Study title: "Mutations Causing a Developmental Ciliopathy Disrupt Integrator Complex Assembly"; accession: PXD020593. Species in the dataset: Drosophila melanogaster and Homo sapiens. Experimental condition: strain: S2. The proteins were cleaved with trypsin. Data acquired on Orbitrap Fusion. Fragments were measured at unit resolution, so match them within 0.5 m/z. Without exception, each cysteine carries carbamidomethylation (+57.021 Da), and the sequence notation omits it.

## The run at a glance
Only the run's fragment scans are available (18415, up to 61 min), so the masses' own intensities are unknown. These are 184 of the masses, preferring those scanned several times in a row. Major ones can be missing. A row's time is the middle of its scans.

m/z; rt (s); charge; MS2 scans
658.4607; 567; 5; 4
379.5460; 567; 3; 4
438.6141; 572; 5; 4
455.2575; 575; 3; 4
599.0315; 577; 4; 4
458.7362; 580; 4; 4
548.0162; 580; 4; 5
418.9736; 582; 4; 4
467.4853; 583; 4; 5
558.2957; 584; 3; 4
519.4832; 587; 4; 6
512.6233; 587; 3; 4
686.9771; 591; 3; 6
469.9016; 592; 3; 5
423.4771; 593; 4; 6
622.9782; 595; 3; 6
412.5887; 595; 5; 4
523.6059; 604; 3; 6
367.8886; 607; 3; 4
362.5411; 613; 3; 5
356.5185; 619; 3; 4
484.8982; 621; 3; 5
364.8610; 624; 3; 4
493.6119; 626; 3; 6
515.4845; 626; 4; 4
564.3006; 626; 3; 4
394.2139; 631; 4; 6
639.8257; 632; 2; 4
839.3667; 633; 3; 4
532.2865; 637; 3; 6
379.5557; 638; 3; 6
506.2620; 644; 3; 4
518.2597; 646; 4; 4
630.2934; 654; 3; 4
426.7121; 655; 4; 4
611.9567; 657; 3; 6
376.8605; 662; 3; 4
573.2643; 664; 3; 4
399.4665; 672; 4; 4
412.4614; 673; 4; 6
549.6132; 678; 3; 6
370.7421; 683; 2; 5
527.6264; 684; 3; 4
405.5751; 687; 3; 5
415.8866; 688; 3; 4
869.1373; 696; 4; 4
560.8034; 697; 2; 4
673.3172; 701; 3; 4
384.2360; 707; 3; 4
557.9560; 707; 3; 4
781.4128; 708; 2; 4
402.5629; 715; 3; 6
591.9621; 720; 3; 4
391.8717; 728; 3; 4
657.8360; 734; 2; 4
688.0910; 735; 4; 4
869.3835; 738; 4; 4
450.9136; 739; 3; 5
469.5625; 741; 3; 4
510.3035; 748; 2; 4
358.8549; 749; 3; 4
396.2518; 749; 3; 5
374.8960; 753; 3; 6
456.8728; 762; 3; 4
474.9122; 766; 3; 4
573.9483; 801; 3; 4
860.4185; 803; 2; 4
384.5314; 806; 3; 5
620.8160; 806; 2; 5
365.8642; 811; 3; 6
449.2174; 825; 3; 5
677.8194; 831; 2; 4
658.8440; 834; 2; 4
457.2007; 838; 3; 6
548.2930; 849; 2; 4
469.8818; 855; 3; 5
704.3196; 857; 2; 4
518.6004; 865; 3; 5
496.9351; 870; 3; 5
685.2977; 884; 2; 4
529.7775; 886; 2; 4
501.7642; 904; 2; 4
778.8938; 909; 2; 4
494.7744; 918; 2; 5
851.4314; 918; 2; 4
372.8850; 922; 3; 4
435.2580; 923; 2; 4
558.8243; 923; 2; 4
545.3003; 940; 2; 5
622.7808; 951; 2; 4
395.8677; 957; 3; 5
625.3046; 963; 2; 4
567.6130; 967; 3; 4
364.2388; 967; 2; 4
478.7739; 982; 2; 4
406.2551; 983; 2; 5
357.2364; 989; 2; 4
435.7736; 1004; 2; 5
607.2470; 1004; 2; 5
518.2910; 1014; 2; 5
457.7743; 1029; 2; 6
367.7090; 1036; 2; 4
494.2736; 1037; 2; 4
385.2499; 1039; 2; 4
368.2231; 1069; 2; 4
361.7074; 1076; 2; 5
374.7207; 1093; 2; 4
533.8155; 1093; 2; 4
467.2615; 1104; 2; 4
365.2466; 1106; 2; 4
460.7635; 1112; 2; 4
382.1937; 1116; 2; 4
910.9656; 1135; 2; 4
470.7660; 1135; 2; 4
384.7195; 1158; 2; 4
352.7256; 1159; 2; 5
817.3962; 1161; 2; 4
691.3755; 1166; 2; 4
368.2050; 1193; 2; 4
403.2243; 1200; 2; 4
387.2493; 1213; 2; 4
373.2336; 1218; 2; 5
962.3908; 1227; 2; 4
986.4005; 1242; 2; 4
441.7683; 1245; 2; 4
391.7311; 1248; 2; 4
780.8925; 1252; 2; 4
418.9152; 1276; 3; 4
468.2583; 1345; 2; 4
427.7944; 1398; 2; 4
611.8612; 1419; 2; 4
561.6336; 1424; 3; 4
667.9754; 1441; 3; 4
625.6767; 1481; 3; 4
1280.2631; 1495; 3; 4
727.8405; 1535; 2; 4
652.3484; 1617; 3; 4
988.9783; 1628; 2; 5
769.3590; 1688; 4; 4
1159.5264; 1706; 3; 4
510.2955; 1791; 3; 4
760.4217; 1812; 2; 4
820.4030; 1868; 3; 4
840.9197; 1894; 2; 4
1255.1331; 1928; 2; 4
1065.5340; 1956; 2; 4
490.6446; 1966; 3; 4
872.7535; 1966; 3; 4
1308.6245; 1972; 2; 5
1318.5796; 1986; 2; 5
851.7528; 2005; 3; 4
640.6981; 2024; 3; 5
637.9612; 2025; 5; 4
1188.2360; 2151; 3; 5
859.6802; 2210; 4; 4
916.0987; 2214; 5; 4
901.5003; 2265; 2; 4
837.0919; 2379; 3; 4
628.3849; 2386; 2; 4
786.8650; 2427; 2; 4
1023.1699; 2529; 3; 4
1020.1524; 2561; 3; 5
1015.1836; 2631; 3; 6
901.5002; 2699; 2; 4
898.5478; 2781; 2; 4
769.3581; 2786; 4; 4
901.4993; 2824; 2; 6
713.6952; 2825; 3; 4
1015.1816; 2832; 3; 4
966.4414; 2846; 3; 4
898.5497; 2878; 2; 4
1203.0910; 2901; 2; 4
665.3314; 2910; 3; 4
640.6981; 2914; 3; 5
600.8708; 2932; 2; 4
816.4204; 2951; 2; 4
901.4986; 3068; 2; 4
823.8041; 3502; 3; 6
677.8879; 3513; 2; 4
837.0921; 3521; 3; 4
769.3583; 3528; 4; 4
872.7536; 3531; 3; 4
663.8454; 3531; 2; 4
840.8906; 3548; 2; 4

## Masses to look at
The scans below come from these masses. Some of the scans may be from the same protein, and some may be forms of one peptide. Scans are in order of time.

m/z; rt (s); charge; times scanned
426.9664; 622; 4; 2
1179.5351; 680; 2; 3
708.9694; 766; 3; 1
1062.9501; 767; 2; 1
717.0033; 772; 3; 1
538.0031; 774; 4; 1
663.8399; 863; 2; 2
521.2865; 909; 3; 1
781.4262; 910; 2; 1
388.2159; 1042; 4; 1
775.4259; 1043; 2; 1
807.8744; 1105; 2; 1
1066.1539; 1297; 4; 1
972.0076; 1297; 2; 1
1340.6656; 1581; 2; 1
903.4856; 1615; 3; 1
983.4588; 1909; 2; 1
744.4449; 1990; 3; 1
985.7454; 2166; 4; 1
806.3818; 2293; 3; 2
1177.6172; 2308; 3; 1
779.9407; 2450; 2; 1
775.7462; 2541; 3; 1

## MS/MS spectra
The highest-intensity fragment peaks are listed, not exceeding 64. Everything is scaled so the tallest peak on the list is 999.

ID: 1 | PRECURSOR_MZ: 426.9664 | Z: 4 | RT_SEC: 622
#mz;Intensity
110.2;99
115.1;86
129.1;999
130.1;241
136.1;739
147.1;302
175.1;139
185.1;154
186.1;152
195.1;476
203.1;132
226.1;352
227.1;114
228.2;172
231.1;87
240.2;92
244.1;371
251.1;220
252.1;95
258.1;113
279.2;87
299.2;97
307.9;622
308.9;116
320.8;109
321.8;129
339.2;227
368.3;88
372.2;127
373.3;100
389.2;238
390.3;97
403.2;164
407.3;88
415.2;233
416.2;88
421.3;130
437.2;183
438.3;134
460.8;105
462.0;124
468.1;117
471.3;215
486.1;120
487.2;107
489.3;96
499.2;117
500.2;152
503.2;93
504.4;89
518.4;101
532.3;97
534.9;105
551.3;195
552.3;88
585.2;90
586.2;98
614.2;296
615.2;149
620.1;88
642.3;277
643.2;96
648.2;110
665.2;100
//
Peak labels: 147.1 [y1], 244.1 [y2], 372.2 [y3], 471.3 [y4], 403.2 [y7++], 460.8 [y8++], 307.9 [y8+++], 518.4 [y9++], 228.2 [b2], 486.1 [b4], 532.3 [b9++], 129.1 [y1-H2O], 226.1 [y2-H2O], 339.2 [b3-H2O], 642.3 [y6 or a6], 136.1 [imm(Y)]
Candidates: {"VKEEPSDDYGNVKPK": "99%"}
From: DNA topoisomerase 1 (Top1, P30189)

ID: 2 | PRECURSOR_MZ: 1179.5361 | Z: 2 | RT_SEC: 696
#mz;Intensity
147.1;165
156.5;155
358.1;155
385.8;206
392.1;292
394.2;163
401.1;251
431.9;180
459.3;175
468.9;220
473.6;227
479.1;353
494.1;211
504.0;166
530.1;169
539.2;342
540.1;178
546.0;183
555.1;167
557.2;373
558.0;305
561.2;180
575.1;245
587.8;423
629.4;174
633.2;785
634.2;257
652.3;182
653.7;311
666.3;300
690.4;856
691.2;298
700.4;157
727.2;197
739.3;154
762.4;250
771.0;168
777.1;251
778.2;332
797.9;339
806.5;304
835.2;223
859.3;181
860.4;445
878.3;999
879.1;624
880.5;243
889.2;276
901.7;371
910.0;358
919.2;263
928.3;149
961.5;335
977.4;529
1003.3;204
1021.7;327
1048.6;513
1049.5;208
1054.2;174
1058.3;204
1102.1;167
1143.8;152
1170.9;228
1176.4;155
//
Peak labels: 147.1 [y1], 392.1 [y4], 479.1 [y5], 633.2 [y7], 690.4 [y8], 777.1 [y9], 878.3 [y10], 977.4 [y11], 1048.6 [y12], 504.0 [b7], 575.1 [b8], 358.1 [b5-H2O], 557.2 [b8-H2O], 889.2 [b12-H2O], 691.2 [y8 13C], 879.1 [y10 13C], 1049.5 [y12 13C]
Candidates: {"SSSGGAGASTGSGTSSAAVTSGPGSGSTK": "90%"}
From: Homeotic protein female sterile (fs(1)h, P13709)

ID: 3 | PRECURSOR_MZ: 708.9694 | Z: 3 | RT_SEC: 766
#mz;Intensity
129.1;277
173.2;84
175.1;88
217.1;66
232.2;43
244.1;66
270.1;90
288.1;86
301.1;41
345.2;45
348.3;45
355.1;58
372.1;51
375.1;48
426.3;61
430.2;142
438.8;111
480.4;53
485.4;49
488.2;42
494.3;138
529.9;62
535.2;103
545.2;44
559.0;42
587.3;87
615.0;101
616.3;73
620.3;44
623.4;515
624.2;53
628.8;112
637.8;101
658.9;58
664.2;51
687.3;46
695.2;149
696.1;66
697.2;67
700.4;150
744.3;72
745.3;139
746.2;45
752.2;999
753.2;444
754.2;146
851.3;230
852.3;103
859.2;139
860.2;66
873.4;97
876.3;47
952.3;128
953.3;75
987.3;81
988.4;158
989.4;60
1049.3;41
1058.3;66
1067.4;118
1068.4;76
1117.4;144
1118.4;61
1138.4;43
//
Peak labels: 175.1 [y1], 288.1 [y2], 375.1 [y3], 535.2 [y4], 695.2 [y5], 752.2 [y6], 851.3 [y7], 952.3 [y8], 1067.4 [y9], 1138.4 [y10], 129.1 [b2], 372.1 [b4], 744.3 [b7], 859.2 [b8], 430.2 [b8++], 987.3 [b9], 494.3 [b9++], 1058.3 [b10], 529.9 [b10++], 587.3 [b11++], 637.8 [b12++], 687.3 [b13++], 270.1 [y2-H2O], 1049.3 [y9-H2O], 355.1 [b4-NH3], 696.1 [y5 13C], 753.2 [y6 13C], 852.3 [y7 13C], 860.2 [b8 13C], 953.3 [y8 13C], 1068.4 [y9 13C]
Candidates: {"AGNEKDEDQADTVGCCSLR": "99%"}
From: DNA topoisomerase 1 (Top1, P30189)

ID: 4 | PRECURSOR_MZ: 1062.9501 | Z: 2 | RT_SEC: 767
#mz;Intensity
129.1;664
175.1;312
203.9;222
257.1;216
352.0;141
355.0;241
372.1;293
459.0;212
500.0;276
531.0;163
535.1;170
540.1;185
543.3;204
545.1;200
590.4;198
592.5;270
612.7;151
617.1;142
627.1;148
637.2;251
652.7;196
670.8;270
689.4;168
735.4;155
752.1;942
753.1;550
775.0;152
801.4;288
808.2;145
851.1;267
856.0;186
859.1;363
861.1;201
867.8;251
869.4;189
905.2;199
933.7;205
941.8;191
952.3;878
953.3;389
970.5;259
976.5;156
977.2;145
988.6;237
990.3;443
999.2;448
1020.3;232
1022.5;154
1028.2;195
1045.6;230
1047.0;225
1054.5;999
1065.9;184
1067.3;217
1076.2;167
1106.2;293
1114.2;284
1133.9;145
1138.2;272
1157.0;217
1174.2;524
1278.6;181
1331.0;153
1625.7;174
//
The same neutral mass as scan 3, in a different charge state and at about the same time. Recurring here: that scan's b8, y1, y4, y6, y7, y8, y9 and y10.
Peak labels: 175.1 [y1], 535.1 [y4], 752.1 [y6], 851.1 [y7], 952.3 [y8], 1067.3 [y9], 1138.2 [y10], 1625.7 [y14], 941.8 [y16++], 999.2 [y17++], 129.1 [b2], 372.1 [b4], 500.0 [b5], 859.1 [b8], 355.0 [b4-NH3], 753.1 [y6 13C], 953.3 [y8 13C]
Candidates: {"AGNEKDEDQADTVGCCSLR": "99%"}
From: DNA topoisomerase 1 (Top1, P30189)

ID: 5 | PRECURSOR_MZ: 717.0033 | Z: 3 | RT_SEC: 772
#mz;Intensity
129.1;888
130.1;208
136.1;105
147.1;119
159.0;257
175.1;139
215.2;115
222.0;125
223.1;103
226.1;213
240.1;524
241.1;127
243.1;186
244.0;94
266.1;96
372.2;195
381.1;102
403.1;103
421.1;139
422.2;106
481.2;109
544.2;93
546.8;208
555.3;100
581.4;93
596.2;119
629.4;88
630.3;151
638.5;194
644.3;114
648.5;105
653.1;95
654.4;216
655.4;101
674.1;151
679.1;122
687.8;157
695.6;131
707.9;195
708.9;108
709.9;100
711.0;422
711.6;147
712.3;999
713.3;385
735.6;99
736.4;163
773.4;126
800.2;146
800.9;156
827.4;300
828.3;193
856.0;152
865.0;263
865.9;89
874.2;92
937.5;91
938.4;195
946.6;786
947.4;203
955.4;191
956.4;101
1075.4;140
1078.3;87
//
Peak labels: 175.1 [y1], 544.2 [y4], 712.3 [y6], 827.4 [y7], 955.4 [y8], 546.8 [y9++], 654.4 [y11++], 800.2 [y13++], 865.0 [y14++], 946.6 [y15++], 421.1 [b3], 679.1 [b5], 240.1 [b2-H2O], 403.1 [b3-H2O], 711.0 [precursor-H2O+++], 136.1 [imm(Y)], 713.3 [y6 13C], 828.3 [y7 13C], 956.4 [y8 13C]
Candidates: {"EKYEEYSQHQDPAQLQR": "99%"}
From: Bromodomain containing 7/9 (Brd7-9, Q9VLX2)

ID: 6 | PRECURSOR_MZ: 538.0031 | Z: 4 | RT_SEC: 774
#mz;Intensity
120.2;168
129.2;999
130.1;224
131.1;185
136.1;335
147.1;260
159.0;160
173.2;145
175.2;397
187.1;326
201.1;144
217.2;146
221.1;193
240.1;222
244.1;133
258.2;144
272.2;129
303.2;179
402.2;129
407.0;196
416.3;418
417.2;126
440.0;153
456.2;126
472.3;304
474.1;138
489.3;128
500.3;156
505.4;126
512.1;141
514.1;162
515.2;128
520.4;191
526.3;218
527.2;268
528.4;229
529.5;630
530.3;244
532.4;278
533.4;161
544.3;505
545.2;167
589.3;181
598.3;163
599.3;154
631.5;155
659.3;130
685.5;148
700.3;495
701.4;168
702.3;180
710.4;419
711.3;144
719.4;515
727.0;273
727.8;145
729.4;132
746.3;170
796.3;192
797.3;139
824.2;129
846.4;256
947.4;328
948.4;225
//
Peak labels: 175.2 [y1], 303.2 [y2], 416.3 [y3], 544.3 [y4], 631.5 [y15+++], 258.2 [b2], 529.5 [b8++], 719.4 [b11++], 526.3 [y4-H2O], 240.1 [b2-H2O], 520.4 [b8-H2O++], 710.4 [b11-H2O++], 136.1 [imm(Y)], 417.2 [y3 13C], 545.2 [y4 13C]
Candidates: {"EKYEEYSQHQDPAQLQR": "99%"}
From: Bromodomain containing 7/9 (Brd7-9, Q9VLX2)

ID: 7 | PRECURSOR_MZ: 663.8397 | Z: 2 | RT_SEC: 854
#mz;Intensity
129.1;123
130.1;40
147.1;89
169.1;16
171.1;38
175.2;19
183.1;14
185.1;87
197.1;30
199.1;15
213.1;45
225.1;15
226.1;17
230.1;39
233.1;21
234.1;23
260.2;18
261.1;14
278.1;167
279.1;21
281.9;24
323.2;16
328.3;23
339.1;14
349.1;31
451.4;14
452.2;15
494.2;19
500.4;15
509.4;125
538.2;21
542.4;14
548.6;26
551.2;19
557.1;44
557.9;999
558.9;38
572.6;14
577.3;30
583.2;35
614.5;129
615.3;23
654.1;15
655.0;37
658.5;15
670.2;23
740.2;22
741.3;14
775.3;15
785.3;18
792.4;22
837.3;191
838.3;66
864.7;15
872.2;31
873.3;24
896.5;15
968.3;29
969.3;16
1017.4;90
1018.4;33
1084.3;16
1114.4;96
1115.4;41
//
Peak labels: 147.1 [y1], 278.1 [y2], 577.3 [y5], 792.4 [y7], 1017.4 [y9], 509.4 [y9++], 1114.4 [y10], 557.9 [y10++], 614.5 [y11++], 213.1 [b2], 129.1 [y1-H2O], 185.1 [a2], 655.0 [precursor-H2O++], 1018.4 [y9 13C], 1115.4 [y10 13C]
Candidates: {"VLPPQQSPSDMK": "99%"}
From: Homeotic protein female sterile (fs(1)h, P13709)

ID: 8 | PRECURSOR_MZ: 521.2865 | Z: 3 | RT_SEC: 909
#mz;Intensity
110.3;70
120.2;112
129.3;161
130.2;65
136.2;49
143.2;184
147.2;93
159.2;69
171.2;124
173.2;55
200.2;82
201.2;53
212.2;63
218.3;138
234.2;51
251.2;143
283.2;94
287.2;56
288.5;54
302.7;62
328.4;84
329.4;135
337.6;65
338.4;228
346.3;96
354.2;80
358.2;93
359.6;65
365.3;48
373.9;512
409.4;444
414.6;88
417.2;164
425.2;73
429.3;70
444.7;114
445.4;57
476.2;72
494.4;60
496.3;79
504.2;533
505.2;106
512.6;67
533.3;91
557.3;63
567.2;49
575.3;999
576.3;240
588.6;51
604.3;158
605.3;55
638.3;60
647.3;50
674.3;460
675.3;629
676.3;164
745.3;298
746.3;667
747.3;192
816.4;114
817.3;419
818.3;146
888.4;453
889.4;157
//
Peak labels: 147.2 [y1], 346.3 [y3], 417.2 [y4], 504.2 [y5], 575.3 [y6], 674.3 [y7], 745.3 [y8], 816.4 [y9], 251.2 [b2], 533.3 [b5], 604.3 [b6], 302.7 [b6++], 675.3 [b7], 338.4 [b7++], 746.3 [b8], 373.9 [b8++], 817.3 [b9], 409.4 [b9++], 888.4 [b10], 494.4 [b11++], 557.3 [y6-H2O], 444.7 [b10++ or y10++], 576.3 [y6 13C], 605.3 [b6 13C], 676.3 [b7 13C], 747.3 [b8 13C], 818.3 [b9 13C], 889.4 [b10 13C]
Candidates: {"LHPNAAAAAAVASAQAK": "99%"}
From: Homeotic protein female sterile (fs(1)h, P13709)

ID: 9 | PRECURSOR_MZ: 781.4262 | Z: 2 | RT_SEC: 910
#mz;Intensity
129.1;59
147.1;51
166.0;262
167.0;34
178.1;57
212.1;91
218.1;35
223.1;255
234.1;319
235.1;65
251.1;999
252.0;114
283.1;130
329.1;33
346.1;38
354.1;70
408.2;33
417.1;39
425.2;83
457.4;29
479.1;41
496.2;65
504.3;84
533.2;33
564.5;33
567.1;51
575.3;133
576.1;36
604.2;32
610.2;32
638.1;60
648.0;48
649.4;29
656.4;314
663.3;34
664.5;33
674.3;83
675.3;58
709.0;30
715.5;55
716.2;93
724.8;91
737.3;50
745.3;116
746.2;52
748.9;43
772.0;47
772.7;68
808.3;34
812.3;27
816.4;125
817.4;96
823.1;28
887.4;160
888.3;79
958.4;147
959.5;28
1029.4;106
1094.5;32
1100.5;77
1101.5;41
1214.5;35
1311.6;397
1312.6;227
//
Same neutral mass as scan 8, in a different charge state and at about the same time. The peaks in common include that scan's y1, y3, y4, y5, y6, y7, y8 and y9.
Peak labels: 147.1 [y1], 218.1 [y2], 346.1 [y3], 417.1 [y4], 504.3 [y5], 575.3 [y6], 674.3 [y7], 745.3 [y8], 816.4 [y9], 887.4 [y10], 958.4 [y11], 1029.4 [y12], 1100.5 [y13], 1214.5 [y14], 1311.6 [y15], 656.4 [y15++], 724.8 [y16++], 251.1 [b2], 533.2 [b5], 604.2 [b6], 675.3 [b7], 817.4 [b9], 129.1 [y1-H2O], 329.1 [y3-NH3], 223.1 [a2], 576.1 [y6 13C], 1101.5 [y13 13C], 1312.6 [y15 13C]
Candidates: {"LHPNAAAAAAVASAQAK": "99%"}
From: Homeotic protein female sterile (fs(1)h, P13709)

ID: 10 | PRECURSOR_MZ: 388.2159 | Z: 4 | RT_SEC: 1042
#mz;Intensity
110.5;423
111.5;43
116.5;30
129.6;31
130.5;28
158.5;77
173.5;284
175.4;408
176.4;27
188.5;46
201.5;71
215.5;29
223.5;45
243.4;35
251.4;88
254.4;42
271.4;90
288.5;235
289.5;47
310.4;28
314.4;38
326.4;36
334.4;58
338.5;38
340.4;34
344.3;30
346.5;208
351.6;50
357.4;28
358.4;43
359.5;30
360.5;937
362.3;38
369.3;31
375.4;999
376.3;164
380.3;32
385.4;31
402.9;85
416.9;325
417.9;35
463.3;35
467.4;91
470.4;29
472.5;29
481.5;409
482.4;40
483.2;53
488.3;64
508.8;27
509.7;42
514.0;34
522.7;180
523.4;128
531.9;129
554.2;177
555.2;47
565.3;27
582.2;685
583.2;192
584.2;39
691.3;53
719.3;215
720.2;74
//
Peak labels: 175.4 [y1], 288.5 [y2], 375.4 [y3], 488.3 [y4], 271.4 [b2], 483.2 [b4], 582.2 [b5], 360.5 [b6++], 481.5 [b8++], 531.9 [b9++], 376.3 [y3 13C]
Candidates: {"NRDPVHLETLSIR": "99%"}
From: Probable small nuclear ribonucleoprotein Sm D1 (SmD1, Q9VU02)

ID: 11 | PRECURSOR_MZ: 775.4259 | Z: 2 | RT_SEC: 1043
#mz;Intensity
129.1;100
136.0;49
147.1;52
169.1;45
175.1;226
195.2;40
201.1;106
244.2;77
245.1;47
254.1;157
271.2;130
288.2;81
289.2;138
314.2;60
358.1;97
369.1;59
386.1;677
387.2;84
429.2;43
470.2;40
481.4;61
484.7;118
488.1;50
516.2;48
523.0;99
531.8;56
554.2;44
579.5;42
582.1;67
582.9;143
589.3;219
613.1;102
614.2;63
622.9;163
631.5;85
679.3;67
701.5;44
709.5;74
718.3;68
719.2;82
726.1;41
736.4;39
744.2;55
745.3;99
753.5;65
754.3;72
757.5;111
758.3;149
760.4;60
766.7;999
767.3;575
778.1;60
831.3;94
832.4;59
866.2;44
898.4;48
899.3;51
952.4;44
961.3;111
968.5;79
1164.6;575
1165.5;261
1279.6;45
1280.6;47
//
Same neutral mass as scan 10, in a different charge state and at about the same time. The peaks in common include scan 10's b2, b5, y1, y2 and y4.
Peak labels: 175.1 [y1], 288.2 [y2], 488.1 [y4], 589.3 [y5], 831.3 [y7], 968.5 [y8], 484.7 [y8++], 1164.6 [y10], 582.9 [y10++], 1279.6 [y11], 271.2 [b2], 386.1 [b3], 582.1 [b5], 719.2 [b6], 961.3 [b8], 470.2 [y4-H2O], 254.1 [b2-NH3], 369.1 [b3-NH3], 554.2 [a5], 358.1 [a3 or y3-NH3], 766.7 [precursor-H2O++], 767.3 [precursor-NH3++], 387.2 [b3 13C], 1165.5 [y10 13C]
Candidates: {"NRDPVHLETLSIR": "99%"}
From: Probable small nuclear ribonucleoprotein Sm D1 (SmD1, Q9VU02)

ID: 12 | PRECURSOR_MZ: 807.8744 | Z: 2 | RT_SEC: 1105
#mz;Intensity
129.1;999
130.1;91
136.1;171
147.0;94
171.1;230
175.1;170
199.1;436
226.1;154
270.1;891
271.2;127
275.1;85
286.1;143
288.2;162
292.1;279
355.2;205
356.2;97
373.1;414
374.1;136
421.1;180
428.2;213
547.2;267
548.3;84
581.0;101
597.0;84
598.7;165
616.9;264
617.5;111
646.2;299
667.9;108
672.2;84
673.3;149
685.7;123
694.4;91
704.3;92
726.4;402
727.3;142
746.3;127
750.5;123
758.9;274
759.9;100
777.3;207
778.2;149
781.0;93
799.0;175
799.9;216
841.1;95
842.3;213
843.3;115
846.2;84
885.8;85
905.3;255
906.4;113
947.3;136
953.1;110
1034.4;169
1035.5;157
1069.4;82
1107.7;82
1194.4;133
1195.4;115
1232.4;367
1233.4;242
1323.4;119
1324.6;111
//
Peak labels: 175.1 [y1], 288.2 [y2], 547.2 [y4], 646.2 [y5], 777.3 [y6], 905.3 [y7], 1034.4 [y8], 1194.4 [y9], 1323.4 [y10], 726.4 [y11++], 292.1 [b2], 421.1 [b3], 581.0 [b4], 270.1 [y2-H2O], 275.1 [b2-NH3], 799.0 [precursor-H2O++], 548.3 [y4 13C], 906.4 [y7 13C], 1195.4 [y9 13C], 1324.6 [y10 13C]
Candidates: {"YKECEQMVQMLR": "99%"}
From: Suppressor of variegation 2-10, isoform I (Su(var)2-10, A1Z7P5)

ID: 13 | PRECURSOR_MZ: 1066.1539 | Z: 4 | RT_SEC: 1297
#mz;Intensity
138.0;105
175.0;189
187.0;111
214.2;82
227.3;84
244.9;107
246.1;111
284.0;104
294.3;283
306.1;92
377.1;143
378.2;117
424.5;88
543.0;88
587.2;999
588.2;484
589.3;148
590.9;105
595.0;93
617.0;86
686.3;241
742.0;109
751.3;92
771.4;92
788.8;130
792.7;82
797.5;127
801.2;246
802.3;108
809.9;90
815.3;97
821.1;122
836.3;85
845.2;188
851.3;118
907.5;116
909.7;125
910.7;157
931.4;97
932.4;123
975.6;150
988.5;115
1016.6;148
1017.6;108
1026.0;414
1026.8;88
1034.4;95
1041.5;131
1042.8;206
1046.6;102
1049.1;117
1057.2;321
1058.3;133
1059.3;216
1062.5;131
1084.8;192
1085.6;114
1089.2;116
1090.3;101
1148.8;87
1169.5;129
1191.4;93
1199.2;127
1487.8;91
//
Peak labels: 175.0 [y1], 306.1 [y2], 377.1 [y3], 587.2 [y5], 294.3 [y5++], 686.3 [y6], 801.2 [y7], 1059.3 [y9], 845.2 [b7], 851.3 [b14++], 1034.4 [b17++], 588.2 [y5 13C], 802.3 [y7 13C]
Candidates: {"HEQSYAEEDSTM[Oxidation]NYNDHDDDADEMNDDEEDVPLAMR": "70%", "HEQSYAEEDSTMNYNDHDDDADEM[Oxidation]NDDEEDVPLAMR": "20%"}
Same sequence; the site is what is uncertain.
From: DNA topoisomerase 1 (Top1, P30189)

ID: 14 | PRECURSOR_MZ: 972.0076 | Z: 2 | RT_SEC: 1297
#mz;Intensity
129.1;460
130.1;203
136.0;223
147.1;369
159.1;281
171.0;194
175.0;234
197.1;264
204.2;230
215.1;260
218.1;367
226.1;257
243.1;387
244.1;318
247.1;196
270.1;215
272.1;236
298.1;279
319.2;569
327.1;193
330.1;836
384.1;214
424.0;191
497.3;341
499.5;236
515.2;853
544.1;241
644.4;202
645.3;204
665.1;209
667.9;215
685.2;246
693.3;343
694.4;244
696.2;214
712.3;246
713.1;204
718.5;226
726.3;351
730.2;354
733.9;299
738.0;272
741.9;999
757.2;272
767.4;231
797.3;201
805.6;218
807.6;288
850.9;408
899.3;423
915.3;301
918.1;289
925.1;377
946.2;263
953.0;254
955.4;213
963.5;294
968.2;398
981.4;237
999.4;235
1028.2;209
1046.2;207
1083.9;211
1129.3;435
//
Peak labels: 147.1 [y1], 218.1 [y2], 319.2 [y3], 515.2 [y5], 644.4 [y6], 999.4 [y9], 693.3 [y12++], 741.9 [y13++], 807.6 [y14++], 850.9 [y15++], 915.3 [y16++], 243.1 [b2], 330.1 [b3], 129.1 [y1-H2O], 497.3 [y5-H2O], 797.3 [b7-H2O], 215.1 [a2]
Candidates: {"IESMPKEELELEPVTAK": "99%"}
From: Homeotic protein female sterile (fs(1)h, P13709)

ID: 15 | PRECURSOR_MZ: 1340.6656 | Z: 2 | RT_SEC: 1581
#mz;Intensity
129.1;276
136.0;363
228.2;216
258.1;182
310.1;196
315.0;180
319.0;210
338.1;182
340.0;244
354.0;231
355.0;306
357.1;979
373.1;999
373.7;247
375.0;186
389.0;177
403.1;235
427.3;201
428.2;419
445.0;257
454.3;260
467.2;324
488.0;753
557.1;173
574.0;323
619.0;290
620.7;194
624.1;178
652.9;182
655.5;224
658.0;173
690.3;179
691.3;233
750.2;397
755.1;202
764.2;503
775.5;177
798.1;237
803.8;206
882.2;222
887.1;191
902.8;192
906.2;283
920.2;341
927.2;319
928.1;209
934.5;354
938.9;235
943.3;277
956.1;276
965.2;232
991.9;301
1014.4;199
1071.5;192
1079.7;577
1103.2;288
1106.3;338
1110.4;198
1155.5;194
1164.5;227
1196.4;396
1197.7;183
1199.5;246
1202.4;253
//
Peak labels: 373.1 [y3], 488.0 [y4], 764.2 [y6], 1106.3 [y9], 228.2 [b2], 357.1 [b3], 619.0 [b5], 690.3 [b6], 258.1 [y2-H2O], 340.0 [b3-NH3], 428.2 [a4], 136.0 [imm(Y)]
Candidates: {"VQEVYAQSVQEQNATLQYIDPTR": "90%"}
From: Suppressor of variegation 2-10, isoform I (Su(var)2-10, A1Z7P5)

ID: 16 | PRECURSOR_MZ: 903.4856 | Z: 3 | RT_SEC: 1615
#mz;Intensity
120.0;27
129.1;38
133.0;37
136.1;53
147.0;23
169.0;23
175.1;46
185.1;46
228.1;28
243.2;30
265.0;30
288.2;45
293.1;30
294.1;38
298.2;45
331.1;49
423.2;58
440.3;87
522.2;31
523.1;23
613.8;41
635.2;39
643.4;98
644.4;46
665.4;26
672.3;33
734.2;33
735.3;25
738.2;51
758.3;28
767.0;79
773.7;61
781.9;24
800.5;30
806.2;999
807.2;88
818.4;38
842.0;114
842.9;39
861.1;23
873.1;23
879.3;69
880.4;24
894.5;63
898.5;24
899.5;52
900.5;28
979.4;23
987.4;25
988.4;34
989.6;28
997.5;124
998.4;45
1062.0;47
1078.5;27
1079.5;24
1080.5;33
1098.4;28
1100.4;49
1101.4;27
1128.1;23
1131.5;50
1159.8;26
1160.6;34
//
Peak labels: none made
Candidates: unknown

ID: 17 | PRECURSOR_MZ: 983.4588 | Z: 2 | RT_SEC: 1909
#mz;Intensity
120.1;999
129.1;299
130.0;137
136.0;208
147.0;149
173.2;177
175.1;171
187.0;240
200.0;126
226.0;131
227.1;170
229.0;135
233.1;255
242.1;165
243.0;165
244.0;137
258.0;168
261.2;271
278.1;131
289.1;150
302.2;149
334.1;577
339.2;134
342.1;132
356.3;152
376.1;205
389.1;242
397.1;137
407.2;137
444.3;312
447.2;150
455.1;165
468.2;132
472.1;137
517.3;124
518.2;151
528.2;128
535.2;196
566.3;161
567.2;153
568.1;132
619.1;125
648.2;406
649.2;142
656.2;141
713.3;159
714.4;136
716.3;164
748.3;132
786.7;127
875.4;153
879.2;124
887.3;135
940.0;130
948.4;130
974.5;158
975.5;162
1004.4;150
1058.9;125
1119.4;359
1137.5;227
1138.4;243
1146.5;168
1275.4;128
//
Peak labels: 147.0 [y1], 278.1 [y2], 407.2 [y3], 535.2 [y4], 648.2 [y5], 875.4 [y7], 1004.4 [y8], 1119.4 [y9], 187.0 [b2], 334.1 [b3], 447.2 [b4], 748.3 [b7], 129.1 [y1-H2O], 389.1 [y3-H2O], 518.2 [y4-NH3], 974.5 [precursor-H2O++], 120.1 [imm(F)], 649.2 [y5 13C]
Candidates: {"DAFLDEGVDEQVLQEMK": "99%"}
From: Transcription initiation factor IIA subunit 1 (TfIIA-L, P52654)

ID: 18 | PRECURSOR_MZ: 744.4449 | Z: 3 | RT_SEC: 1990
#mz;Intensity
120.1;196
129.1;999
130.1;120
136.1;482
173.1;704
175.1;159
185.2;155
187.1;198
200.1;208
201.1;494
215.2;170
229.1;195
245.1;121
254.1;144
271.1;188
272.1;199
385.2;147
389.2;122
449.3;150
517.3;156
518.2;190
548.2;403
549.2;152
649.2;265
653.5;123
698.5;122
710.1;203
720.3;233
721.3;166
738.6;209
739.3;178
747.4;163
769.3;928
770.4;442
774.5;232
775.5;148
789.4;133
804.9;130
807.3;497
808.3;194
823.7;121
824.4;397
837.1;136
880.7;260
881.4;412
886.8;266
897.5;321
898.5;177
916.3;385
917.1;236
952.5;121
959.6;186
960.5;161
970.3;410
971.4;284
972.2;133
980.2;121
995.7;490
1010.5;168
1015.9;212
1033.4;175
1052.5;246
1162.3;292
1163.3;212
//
Peak labels: 175.1 [y1], 272.1 [y2], 769.3 [y7], 385.2 [y7++], 897.5 [y8], 449.3 [y8++], 1010.5 [y9], 747.4 [y14++], 804.9 [y15++], 886.8 [y16++], 995.7 [y18++], 1052.5 [y19++], 824.4 [b15++], 254.1 [y2-H2O], 720.3 [b6-H2O], 120.1 [imm(F)], 136.1 [imm(Y)], 770.4 [y7 13C], 898.5 [y8 13C]
Candidates: {"KLAFYDVLGTLIKPSTLVPR": "99%"}
From: Suppressor of variegation 2-10, isoform I (Su(var)2-10, A1Z7P5)

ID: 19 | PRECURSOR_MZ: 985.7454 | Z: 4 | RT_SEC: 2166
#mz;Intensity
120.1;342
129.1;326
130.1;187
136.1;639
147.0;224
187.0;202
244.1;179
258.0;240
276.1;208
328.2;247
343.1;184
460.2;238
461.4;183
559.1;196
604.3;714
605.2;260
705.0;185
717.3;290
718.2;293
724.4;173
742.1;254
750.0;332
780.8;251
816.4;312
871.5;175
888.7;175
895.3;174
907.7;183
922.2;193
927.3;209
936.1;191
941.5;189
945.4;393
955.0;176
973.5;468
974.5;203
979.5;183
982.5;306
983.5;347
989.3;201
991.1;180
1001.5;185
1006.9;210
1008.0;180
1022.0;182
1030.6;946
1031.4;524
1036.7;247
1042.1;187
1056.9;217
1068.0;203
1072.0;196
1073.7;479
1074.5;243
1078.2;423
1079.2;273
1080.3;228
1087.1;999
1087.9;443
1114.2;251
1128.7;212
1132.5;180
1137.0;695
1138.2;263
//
Peak labels: 147.0 [y1], 187.0 [y3++], 460.2 [y4], 604.3 [y6], 717.3 [y7], 816.4 [y8], 945.4 [y9], 1073.7 [y10], 983.5 [b8], 973.5 [b16++], 1030.6 [b17++], 1087.1 [b18++], 129.1 [y1-H2O], 1078.2 [b18-H2O++], 1137.0 [y20++ or b19++], 120.1 [imm(F)], 136.1 [imm(Y)], 605.2 [y6 13C]
Candidates: {"KPTWNCPVCDKPAIYDNLVIDGYFQEVLGSSLLK": "99%"}
From: Suppressor of variegation 2-10, isoform I (Su(var)2-10, A1Z7P5)

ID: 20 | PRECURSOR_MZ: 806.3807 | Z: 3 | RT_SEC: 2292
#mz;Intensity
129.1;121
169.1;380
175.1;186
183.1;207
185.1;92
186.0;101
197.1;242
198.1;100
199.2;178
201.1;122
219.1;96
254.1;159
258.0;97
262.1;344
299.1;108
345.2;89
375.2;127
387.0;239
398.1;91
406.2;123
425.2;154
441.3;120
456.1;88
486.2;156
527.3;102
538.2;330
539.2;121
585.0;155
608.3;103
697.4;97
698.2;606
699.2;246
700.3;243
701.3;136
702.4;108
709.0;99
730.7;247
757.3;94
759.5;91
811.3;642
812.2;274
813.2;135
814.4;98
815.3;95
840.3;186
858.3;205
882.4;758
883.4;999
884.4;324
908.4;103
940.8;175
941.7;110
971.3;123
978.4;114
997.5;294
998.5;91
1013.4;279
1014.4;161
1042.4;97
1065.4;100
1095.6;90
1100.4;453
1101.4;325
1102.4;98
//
Peak labels: 175.1 [y1], 262.1 [y2], 375.2 [y3], 538.2 [y4], 698.2 [y5], 811.3 [y6], 406.2 [y6++], 882.4 [y7], 1013.4 [y8], 1100.4 [y9], 201.1 [b2], 858.3 [b8], 971.3 [b9], 1042.4 [b10], 940.8 [b18++], 254.1 [b3-H2O], 840.3 [b8-H2O], 539.2 [y4 13C], 699.2 [y5 13C], 812.2 [y6 13C], 1014.4 [y8 13C], 1101.4 [y9 13C]
Candidates: {"LSAPCESLLAGSMSMALCYISR": "99%"}
From: General transcription factor IIH subunit 3 (Tfb4, Q8SZ89)

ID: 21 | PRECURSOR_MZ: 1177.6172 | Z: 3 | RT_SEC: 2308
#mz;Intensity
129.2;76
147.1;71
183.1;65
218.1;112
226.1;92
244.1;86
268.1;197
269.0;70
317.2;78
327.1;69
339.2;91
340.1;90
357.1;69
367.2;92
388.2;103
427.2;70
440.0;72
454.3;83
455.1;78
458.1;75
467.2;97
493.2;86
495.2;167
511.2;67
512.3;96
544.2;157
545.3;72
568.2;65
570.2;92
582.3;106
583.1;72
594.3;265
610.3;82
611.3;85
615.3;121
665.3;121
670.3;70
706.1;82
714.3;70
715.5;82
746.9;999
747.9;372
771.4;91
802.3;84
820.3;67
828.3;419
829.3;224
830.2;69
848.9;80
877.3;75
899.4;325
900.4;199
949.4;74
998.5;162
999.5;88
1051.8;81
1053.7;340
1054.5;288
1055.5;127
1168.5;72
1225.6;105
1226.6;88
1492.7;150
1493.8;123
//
Peak labels: 147.1 [y1], 218.1 [y2], 317.2 [y3], 388.2 [y4], 544.2 [y6], 615.3 [y7], 714.3 [y8], 771.4 [y9], 828.3 [y10], 899.4 [y11], 998.5 [y12], 1168.5 [y14], 1225.6 [y15], 670.3 [y16++], 1492.7 [y18], 746.9 [y18++], 1051.8 [y25++], 357.1 [b3], 458.1 [b4], 367.2 [b6++], 877.3 [b8], 820.3 [b15++], 848.9 [b16++], 440.0 [b4-H2O], 244.1 [y5++ or b2], 545.3 [y6 13C], 829.3 [y10 13C], 900.4 [y11 13C], 999.5 [y12 13C], 1226.6 [y15 13C], 1493.8 [y18 13C]
Candidates: {"QDLTFQGSGYNMSPLGVSGVPGLGGLVAGGVAGVAVAK": "95%"}
From: Homeotic protein female sterile (fs(1)h, P13709)

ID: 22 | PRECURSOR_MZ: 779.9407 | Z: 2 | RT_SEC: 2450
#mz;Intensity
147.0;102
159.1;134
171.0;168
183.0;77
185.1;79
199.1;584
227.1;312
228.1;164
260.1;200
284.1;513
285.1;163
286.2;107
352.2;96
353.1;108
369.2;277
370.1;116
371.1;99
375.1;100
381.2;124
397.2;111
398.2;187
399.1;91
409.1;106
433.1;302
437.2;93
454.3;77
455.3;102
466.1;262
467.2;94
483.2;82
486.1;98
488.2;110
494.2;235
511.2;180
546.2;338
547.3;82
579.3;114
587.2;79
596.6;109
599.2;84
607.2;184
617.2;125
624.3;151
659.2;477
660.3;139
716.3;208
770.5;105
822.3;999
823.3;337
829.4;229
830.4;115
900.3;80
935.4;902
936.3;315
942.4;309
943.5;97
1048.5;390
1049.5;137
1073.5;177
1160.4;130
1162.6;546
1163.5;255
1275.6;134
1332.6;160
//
Peak labels: 147.0 [y1], 260.1 [y2], 375.1 [y3], 488.2 [y4], 587.2 [y5], 716.3 [y6], 829.4 [y7], 942.4 [y8], 1073.5 [y9], 1160.4 [y10], 1275.6 [y11], 171.0 [b2], 284.1 [b3], 399.1 [b4], 486.1 [b5], 617.2 [b6], 381.2 [b4-H2O], 599.2 [b6-H2O], 830.4 [y7 13C], 943.5 [y8 13C]
Candidates: {"LGLDSMLLEVIDLK": "99%"}
From: Transcription initiation factor TFIID subunit 1 (Taf1, P51123)

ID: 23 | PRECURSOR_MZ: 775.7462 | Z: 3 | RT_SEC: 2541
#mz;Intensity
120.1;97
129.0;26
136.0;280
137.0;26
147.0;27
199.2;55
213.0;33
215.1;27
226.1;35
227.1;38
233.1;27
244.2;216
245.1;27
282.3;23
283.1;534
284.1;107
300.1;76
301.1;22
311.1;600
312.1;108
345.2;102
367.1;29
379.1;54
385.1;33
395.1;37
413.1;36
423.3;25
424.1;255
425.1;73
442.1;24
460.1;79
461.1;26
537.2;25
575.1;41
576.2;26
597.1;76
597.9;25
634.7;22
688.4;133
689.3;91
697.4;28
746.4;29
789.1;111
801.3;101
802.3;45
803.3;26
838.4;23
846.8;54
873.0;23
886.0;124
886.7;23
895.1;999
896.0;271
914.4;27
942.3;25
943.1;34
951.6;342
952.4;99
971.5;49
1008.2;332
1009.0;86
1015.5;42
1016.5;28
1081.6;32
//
Peak labels: 147.0 [y1], 244.2 [y2], 345.2 [y3], 460.1 [y4], 575.1 [y5], 688.4 [y6], 801.3 [y7], 914.4 [y8], 1015.5 [y9], 895.1 [y16++], 951.6 [y17++], 1008.2 [y18++], 311.1 [b2], 424.1 [b3], 537.2 [b4], 971.5 [b8], 129.0 [y1-H2O], 226.1 [y2-H2O], 227.1 [y2-NH3], 886.0 [y16-H2O++], 283.1 [a2], 120.1 [imm(F)], 136.0 [imm(Y)], 425.1 [b3 13C], 461.1 [y4 13C], 802.3 [y7 13C], 1016.5 [y9 13C]
Candidates: {"YFILPDSLPLETLLIDDTPK with a sodium ion in place of a proton (+21.982 Da) (unlocalised)": "90%"}
From: Probable small nuclear ribonucleoprotein Sm D1 (SmD1, Q9VU02)

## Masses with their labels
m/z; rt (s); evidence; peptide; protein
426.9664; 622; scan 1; VKEEPSDDYGNVKPK; Top1
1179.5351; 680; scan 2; SSSGGAGASTGSGTSSAAVTSGPGSGSTK; fs(1)h
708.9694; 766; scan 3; AGNEKDEDQADTVGCCSLR; Top1
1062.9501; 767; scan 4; AGNEKDEDQADTVGCCSLR; Top1
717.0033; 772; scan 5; EKYEEYSQHQDPAQLQR; Brd7-9
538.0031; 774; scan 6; EKYEEYSQHQDPAQLQR; Brd7-9
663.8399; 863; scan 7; VLPPQQSPSDMK; fs(1)h
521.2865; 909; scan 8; LHPNAAAAAAVASAQAK; fs(1)h
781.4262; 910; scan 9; LHPNAAAAAAVASAQAK; fs(1)h
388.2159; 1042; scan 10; NRDPVHLETLSIR; SmD1
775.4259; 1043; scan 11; NRDPVHLETLSIR; SmD1
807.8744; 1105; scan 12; YKECEQMVQMLR; Su(var)2-10
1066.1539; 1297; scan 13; HEQSYAEEDSTM[Oxidation]NYNDHDDDADEMNDDEEDVPLAMR (site uncertain); Top1
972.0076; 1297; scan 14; IESMPKEELELEPVTAK; fs(1)h
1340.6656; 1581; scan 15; VQEVYAQSVQEQNATLQYIDPTR; Su(var)2-10
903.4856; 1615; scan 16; unknown; -
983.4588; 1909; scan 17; DAFLDEGVDEQVLQEMK; TfIIA-L
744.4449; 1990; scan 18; KLAFYDVLGTLIKPSTLVPR; Su(var)2-10
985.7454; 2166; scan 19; KPTWNCPVCDKPAIYDNLVIDGYFQEVLGSSLLK; Su(var)2-10
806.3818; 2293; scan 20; LSAPCESLLAGSMSMALCYISR; Tfb4
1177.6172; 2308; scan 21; QDLTFQGSGYNMSPLGVSGVPGLGGLVAGGVAGVAVAK; fs(1)h
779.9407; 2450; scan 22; LGLDSMLLEVIDLK; Taf1
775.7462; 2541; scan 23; YFILPDSLPLETLLIDDTPK and a sodium ion in place of a proton (+21.982 Da), position not fixed by the fragments; SmD1

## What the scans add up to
- Scans 1, 3, 4 and 13: 3 peptides of DNA topoisomerase 1 (Top1, P30189). These scans cover residues 300-335, 382-396 and 712-730 of its 972 residues.
- Scans 2, 7, 8, 9, 14 and 21: 5 peptides of Homeotic protein female sterile (fs(1)h, P13709). These scans cover residues 137-153, 167-195, 435-472 and 1599-1627 of its 2038 residues.
- Scans 10, 11 and 23: 2 peptides of Probable small nuclear ribonucleoprotein Sm D1 (SmD1, Q9VU02). These scans cover residues 49-61 and 67-86 of its 124 residues.
- Scans 12, 15, 18 and 19: 4 peptides of Suppressor of variegation 2-10, isoform I (Su(var)2-10, A1Z7P5). These scans cover residues 42-53, 94-116, 176-195 and 406-439 of its 640 residues.